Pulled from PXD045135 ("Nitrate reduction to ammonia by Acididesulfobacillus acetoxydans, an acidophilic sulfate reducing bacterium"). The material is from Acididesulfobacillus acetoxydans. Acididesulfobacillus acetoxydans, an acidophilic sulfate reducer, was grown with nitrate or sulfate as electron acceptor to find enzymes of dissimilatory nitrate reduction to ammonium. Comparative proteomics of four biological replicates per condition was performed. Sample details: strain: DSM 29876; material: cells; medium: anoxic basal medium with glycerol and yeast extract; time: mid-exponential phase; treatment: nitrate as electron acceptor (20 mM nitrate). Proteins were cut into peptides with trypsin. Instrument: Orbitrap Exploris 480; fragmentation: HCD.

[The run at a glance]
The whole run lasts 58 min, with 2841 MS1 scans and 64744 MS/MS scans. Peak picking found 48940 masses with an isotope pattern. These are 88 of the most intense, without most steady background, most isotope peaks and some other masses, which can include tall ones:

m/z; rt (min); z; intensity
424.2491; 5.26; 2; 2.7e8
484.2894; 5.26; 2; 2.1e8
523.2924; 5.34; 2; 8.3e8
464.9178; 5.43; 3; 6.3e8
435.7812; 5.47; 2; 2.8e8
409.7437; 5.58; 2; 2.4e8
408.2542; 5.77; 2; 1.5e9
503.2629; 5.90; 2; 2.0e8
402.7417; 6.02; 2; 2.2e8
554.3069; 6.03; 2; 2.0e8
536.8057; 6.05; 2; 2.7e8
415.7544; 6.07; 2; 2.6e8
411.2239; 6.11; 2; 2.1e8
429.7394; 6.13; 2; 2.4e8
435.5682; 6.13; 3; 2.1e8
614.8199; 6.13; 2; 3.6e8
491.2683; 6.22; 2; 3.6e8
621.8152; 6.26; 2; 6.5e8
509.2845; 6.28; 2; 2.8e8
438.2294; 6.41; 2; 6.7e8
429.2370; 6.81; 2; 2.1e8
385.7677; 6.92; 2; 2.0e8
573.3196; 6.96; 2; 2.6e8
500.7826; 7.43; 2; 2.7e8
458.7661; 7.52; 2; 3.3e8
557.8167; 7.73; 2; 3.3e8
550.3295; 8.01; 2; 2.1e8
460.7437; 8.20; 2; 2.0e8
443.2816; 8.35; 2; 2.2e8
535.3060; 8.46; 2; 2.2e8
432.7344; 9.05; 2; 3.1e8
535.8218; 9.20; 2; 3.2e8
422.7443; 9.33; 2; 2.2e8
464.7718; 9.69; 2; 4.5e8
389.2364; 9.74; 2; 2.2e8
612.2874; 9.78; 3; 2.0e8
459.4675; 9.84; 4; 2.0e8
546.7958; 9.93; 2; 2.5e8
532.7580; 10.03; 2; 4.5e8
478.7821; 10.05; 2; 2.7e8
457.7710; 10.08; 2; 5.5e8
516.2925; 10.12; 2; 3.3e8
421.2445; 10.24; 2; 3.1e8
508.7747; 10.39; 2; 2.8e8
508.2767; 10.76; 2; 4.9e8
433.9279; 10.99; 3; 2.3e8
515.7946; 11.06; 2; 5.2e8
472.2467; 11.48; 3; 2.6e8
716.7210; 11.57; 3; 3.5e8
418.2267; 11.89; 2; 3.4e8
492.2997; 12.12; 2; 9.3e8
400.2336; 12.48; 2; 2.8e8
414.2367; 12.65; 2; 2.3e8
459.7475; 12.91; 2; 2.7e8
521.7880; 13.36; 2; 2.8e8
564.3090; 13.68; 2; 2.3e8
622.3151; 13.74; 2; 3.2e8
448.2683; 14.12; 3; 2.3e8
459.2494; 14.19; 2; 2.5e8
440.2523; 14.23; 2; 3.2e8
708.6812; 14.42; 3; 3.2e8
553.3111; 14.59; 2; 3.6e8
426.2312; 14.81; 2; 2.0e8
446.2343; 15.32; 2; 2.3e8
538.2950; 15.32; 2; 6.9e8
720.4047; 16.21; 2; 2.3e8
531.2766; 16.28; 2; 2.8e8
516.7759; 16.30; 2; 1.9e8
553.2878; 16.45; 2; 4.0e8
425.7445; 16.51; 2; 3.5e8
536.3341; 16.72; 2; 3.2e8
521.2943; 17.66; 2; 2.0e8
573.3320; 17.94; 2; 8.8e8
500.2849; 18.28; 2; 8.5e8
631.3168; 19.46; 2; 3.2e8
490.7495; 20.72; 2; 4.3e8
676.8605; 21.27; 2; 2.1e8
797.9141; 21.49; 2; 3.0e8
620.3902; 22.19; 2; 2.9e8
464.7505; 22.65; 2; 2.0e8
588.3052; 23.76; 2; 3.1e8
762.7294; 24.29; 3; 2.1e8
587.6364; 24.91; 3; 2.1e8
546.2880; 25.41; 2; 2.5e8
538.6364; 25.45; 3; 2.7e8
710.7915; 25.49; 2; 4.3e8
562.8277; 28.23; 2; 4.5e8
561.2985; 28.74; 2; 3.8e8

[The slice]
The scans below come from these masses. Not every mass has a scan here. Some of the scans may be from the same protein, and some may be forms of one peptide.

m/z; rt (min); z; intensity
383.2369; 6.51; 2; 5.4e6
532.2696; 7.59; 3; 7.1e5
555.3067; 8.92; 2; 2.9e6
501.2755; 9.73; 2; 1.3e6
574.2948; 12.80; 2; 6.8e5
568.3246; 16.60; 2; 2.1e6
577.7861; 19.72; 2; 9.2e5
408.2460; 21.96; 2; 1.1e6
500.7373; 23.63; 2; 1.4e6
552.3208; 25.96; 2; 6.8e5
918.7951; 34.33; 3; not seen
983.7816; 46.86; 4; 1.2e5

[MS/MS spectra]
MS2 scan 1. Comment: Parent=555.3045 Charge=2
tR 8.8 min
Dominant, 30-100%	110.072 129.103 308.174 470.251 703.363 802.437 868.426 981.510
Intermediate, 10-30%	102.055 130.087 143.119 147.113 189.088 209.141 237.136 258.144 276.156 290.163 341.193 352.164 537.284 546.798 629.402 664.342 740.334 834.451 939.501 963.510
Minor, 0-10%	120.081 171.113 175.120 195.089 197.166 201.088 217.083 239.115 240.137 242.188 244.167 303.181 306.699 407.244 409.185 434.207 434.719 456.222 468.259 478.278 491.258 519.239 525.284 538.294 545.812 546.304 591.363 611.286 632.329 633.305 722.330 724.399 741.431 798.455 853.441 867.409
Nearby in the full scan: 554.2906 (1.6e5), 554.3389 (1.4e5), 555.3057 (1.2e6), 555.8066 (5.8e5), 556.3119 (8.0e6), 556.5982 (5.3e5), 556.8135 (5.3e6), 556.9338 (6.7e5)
Proposed sequence: AVHVAINEEK - confident
Peak identities: 102.055 = immonium E; 110.072 = immonium H; 129.103 = y1-H2O; 130.087 = y1-NH3; 143.119 = a2; 147.113 = y1; 171.113 = b2; 209.141 = int VH-CO; 237.136 = int VH; 258.144 = y2-H2O; 276.156 = y2; 290.163 = b3-H2O; 308.174 = b3; 407.244 = b4; 470.251 = y8++; 478.278 = b5; 519.239 = y4; 546.304 = prec-H2O++; 546.798 = prec-NH3++; 591.363 = b6; 632.329 = y5; 703.363 = y6; 802.437 = y7; 834.451 = b8; 939.501 = y8

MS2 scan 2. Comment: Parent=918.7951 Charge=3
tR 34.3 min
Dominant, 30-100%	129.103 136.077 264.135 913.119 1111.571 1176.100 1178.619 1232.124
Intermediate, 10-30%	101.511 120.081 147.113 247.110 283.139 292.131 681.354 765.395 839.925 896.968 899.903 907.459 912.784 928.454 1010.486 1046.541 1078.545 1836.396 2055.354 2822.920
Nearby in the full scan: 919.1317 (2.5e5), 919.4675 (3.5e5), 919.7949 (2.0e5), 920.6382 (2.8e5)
Proposed sequence: QYIEENWLRPDAPTIYGFNSGVGK - probable
Peak identities: 120.081 = immonium F; 129.103 = y1-H2O; 136.077 = immonium Y; 147.113 = y1; 264.135 = a2; 292.131 = b2; 765.395 = y8; 839.925 = y16++; 912.784 = prec-H2O+++; 913.119 = prec-NH3+++; 928.454 = y9; 1046.541 = y19++; 1232.124 = y22++

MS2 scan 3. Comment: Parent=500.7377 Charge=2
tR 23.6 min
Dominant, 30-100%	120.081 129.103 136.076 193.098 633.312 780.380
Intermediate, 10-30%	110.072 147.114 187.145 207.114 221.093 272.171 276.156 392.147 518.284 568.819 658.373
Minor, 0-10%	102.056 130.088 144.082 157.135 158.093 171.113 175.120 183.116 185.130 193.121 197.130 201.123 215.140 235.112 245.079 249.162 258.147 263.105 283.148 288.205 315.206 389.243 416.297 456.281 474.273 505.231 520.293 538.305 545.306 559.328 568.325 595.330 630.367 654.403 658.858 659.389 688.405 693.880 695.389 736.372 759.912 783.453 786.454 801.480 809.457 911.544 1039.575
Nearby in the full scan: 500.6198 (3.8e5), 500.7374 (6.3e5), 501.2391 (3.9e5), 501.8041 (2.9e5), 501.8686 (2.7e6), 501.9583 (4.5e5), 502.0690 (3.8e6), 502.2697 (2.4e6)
Proposed sequence: GYFDEIEK - confident
Peak identities: 102.056 = immonium E; 120.081 = immonium F; 129.103 = y1-H2O; 130.088 = y1-NH3; 136.076 = immonium Y; 147.114 = y1; 193.098 = a2; 221.093 = b2; 245.079 = int DE; 258.147 = y2-H2O; 263.105 = int FD; 276.156 = y2; 389.243 = y3; 392.147 = int FDE; 505.231 = int FDEI; 518.284 = y4; 633.312 = y5; 780.380 = y6

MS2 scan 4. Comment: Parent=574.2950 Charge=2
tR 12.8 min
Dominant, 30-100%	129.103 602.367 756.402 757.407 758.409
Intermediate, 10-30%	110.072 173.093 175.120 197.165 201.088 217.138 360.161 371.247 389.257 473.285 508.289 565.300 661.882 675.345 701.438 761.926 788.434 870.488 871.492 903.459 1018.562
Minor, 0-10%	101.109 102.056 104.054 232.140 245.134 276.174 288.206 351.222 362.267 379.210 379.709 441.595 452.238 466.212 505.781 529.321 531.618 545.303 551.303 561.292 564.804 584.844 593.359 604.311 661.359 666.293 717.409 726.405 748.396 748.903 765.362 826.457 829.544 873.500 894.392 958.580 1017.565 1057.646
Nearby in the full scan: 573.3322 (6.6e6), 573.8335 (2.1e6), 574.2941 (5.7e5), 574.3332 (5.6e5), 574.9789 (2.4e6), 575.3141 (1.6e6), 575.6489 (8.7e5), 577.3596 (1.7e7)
Proposed sequence: MLDLAEKDGR - probable
Peak identities: 101.109 = immonium K; 102.056 = immonium E; 104.054 = immonium M; 175.120 = y1; 217.138 = a2; 232.140 = y2; 245.134 = b2; 360.161 = b3; 452.238 = y8++; 565.300 = prec-H2O++; 604.311 = y5; 675.345 = y6; 788.434 = y7; 903.459 = y8
Looks chimeric with: AEAEHQVEKVGKELR, 3+, precursor 574.98. Ions: 201.088 = b2; 288.206 = y2; 602.367 = y5; 666.293 = b6; 701.438 = y6; 765.362 = b7; 958.580 = y8; 1057.646 = y9

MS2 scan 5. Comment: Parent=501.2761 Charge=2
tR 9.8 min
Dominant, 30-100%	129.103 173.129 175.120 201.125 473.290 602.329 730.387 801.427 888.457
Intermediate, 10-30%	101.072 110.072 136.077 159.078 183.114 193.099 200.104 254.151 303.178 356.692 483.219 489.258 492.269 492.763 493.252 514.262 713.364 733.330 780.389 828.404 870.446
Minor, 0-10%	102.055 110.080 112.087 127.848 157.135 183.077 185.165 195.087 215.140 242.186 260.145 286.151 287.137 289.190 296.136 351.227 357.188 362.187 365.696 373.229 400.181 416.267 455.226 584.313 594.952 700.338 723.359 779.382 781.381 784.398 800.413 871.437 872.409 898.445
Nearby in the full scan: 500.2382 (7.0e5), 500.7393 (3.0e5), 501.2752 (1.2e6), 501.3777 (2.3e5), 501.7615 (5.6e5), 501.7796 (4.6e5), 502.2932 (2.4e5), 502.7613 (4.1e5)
Proposed sequence: LSAQEGLQR - confident
Peak identities: 101.072 = immonium Q; 102.055 = immonium E; 112.087 = immonium R-NH3; 159.078 = int SA; 173.129 = a2; 175.120 = y1; 183.114 = b2-H2O; 200.104 = int AQ; 201.125 = b2; 254.151 = b3-H2O; 286.151 = y2-NH3; 287.137 = int SAQ; 303.178 = y2; 356.692 = y6-H2O++; 357.188 = y6-NH3++; 365.696 = y6++; 416.267 = y3; 473.290 = y4; 492.269 = prec-H2O++; 492.763 = prec-NH3++; 584.313 = y5-H2O; 602.329 = y5; 713.364 = y6-NH3; 730.387 = y6; 784.398 = y7-NH3; 801.427 = y7; 870.446 = y8-H2O; 871.437 = y8-NH3; 888.457 = y8

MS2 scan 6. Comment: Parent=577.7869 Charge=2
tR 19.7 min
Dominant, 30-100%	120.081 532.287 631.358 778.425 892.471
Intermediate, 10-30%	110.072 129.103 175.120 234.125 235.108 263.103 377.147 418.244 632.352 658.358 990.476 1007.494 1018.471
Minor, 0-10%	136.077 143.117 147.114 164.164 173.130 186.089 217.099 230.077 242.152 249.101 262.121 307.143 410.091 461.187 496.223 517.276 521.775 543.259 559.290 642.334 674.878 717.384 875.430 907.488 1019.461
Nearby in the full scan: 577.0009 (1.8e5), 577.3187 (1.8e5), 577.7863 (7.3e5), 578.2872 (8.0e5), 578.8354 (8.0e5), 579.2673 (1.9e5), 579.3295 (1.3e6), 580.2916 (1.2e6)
Proposed sequence: FDNFVNGSVR - confident
Peak identities: 120.081 = immonium F; 175.120 = y1; 230.077 = int DN; 234.125 = int NF-CO; 235.108 = a2; 262.121 = int NF; 263.103 = b2; 377.147 = b3; 418.244 = y4; 532.287 = y5; 631.358 = y6; 778.425 = y7; 892.471 = y8; 990.476 = y9-NH3; 1007.494 = y9

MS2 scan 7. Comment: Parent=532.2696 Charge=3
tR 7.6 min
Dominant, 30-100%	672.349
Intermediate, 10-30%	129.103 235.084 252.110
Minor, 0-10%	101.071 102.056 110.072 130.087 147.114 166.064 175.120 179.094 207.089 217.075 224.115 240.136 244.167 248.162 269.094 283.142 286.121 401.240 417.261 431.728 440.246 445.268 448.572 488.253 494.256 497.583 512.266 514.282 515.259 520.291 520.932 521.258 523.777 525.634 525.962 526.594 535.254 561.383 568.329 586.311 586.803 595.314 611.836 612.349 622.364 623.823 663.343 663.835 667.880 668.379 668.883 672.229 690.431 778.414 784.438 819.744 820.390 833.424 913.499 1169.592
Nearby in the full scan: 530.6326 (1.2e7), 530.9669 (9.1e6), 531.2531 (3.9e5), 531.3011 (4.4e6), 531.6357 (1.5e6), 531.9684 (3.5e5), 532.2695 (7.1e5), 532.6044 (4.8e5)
Proposed sequence: NHPGQMETAANIRR - probable
Peak identities: 101.071 = immonium Q; 102.056 = immonium E; 110.072 = immonium H; 175.120 = y1; 224.115 = a2; 235.084 = b2-NH3; 252.110 = b2; 283.142 = int PGQ; 401.240 = y7++; 448.572 = y12+++; 494.256 = y13+++; 526.594 = prec-NH3+++; 586.311 = y10-H2O++; 586.803 = y10-NH3++; 595.314 = y10++; 623.823 = y11++; 663.343 = y12-H2O++; 663.835 = y12-NH3++; 672.349 = y12++

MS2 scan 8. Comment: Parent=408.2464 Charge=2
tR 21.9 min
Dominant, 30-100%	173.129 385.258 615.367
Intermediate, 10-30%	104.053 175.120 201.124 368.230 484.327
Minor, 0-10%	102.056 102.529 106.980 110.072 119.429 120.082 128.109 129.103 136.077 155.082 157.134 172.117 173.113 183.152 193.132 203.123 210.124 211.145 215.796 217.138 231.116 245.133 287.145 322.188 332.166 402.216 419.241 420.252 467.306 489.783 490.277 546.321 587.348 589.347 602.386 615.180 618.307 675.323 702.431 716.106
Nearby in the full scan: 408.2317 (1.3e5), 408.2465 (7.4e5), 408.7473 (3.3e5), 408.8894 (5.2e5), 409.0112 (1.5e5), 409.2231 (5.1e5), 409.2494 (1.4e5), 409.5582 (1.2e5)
Proposed sequence: SLMVPLR - probable
Peak identities: 104.053 = immonium M; 173.129 = a2; 175.120 = y1; 183.152 = int PL-CO; 201.124 = b2; 203.123 = int MV-CO; 211.145 = int PL; 217.138 = int LM-CO; 231.116 = int MV; 245.133 = int LM; 332.166 = b3; 368.230 = y3-NH3; 385.258 = y3; 484.327 = y4; 615.367 = y5

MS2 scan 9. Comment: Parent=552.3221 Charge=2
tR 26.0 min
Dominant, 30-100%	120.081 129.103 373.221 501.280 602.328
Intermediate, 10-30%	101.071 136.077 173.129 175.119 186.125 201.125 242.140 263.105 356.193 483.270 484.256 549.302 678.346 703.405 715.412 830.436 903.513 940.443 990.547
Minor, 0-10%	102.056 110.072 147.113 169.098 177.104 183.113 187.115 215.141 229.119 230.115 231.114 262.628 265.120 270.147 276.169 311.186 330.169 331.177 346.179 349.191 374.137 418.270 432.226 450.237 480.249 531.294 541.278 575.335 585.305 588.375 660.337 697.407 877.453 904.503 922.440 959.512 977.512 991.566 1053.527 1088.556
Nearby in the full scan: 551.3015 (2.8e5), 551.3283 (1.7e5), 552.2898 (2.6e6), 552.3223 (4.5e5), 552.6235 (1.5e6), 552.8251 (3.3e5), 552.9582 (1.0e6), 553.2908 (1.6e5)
Proposed sequence: LSSLDGLTLGK - probable
Peak identities: 129.103 = y1-H2O; 147.113 = y1; 173.129 = a2; 183.113 = b2-H2O; 201.125 = b2; 270.147 = b3-H2O; 418.270 = y4; 588.375 = y6; 703.405 = y7; 903.513 = y9; 990.547 = y10
Looks chimeric with: GKYTVEFDLTQPTR, 3+, precursor 552.29. Ions: 175.119 = y1; 186.125 = b2; 276.169 = y2; 349.191 = b3; 373.221 = y3; 450.237 = b4; 501.280 = y4; 549.302 = b5; 602.328 = y5; 678.346 = b6; 715.412 = y6; 830.436 = y7; 940.443 = b8; 977.512 = y8; 1053.527 = b9

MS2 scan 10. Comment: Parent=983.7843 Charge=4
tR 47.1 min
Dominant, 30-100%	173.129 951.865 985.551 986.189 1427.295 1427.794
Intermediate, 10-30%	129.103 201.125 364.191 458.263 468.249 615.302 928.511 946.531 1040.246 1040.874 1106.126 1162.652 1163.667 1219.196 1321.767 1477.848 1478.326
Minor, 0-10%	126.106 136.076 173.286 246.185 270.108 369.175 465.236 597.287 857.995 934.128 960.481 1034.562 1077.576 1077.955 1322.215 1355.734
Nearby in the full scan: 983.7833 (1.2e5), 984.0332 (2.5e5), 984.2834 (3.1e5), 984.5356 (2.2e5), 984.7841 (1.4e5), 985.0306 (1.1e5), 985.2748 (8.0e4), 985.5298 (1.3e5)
Proposed sequence: TVDGLESLYTPDGFLNMDLAKLLALQGKPTQVQEVK - probable
Peak identities: 129.103 = y1-H2O; 136.076 = immonium Y; 173.129 = a2; 201.125 = b2; 246.185 = y2; 270.108 = int PDG; 364.191 = int SLY; 465.236 = int SLYT; 468.249 = b5-H2O; 597.287 = b6-H2O; 615.302 = b6; 928.511 = y8; 951.865 = y26+++; 960.481 = b9-H2O; 985.551 = y27+++; 1034.562 = b29+++; 1077.576 = y29+++; 1162.652 = y21++; 1219.196 = y22++; 1427.295 = y26++; 1427.794 = y26++ isotope

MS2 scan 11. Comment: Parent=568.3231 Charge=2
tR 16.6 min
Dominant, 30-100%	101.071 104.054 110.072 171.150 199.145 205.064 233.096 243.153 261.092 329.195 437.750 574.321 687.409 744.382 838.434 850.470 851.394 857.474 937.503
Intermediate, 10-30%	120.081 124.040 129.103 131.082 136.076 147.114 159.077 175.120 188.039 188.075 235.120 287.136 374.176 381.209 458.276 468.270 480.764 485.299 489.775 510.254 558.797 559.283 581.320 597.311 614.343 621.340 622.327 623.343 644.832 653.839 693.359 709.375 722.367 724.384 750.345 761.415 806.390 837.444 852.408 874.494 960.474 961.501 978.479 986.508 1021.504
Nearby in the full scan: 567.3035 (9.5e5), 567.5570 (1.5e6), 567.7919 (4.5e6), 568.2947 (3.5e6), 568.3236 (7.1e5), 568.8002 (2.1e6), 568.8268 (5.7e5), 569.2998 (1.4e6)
Proposed sequence: VVVNTIEYAK - confident
Peak identities: 129.103 = y1-H2O; 136.076 = immonium Y; 147.114 = y1; 171.150 = a2; 199.145 = b2; 381.209 = y3; 510.254 = y4; 623.343 = y5; 724.384 = y6; 838.434 = y7; 937.503 = y8
Looks chimeric with: SAQYLGEQLK, 2+, precursor 568.80. Ions: 159.077 = b2; 287.136 = b3; 574.321 = y5; 687.409 = y6; 850.470 = y7

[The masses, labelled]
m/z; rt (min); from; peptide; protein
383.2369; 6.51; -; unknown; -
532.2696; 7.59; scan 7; NHPGQMETAANIRR; Fumarase/histidase, N-terminal (A0A8S0XAZ0)
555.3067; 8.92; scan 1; AVHVAINEEK; Amino acid transporter (A0A8S0XZ45)
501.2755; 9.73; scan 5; LSAQEGLQR; Fumarase/histidase, N-terminal (A0A8S0XAZ0)
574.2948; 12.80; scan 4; MLDLAEKDGR; MazG nucleotide pyrophosphohydrolase domain protein (A0A8S0W6J5)
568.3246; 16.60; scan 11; VVVNTIEYAK; Amino acid transporter (A0A8S0XZ45)
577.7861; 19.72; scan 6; FDNFVNGSVR; Membrane-fusion protein (A0A8S0WQV0)
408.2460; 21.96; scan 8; SLMVPLR; Amino acid transporter (A0A8S0XZ45)
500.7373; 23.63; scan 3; GYFDEIEK; Amino acid transporter (A0A8S0XZ45)
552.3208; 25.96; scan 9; LSSLDGLTLGK; Membrane-fusion protein (A0A8S0WQV0)
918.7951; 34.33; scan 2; QYIEENWLRPDAPTIYGFNSGVGK; Fumarase/histidase, N-terminal (A0A8S0XAZ0)
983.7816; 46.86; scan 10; TVDGLESLYTPDGFLNMDLAKLLALQGKPTQVQEVK; Membrane-fusion protein (A0A8S0WQV0)

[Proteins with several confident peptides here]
- Scans 1, 3, 8 and 11: 4 peptides of Amino acid transporter (DEACI_2874, A0A8S0XZ45). These scans cover residues 490-499, 507-516 and 542-556 of its 630 residues.
- Scans 2, 5 and 7: 3 peptides of Fumarase/histidase, N-terminal (DEACI_1139, A0A8S0XAZ0). These scans cover residues 54-77, 187-195 and 264-277 of its 539 residues.
- Scans 6, 9 and 10: 3 peptides of Membrane-fusion protein (DEACI_0175, A0A8S0WQV0). These scans cover residues 128-163, 184-194 and 223-232 of its 315 residues.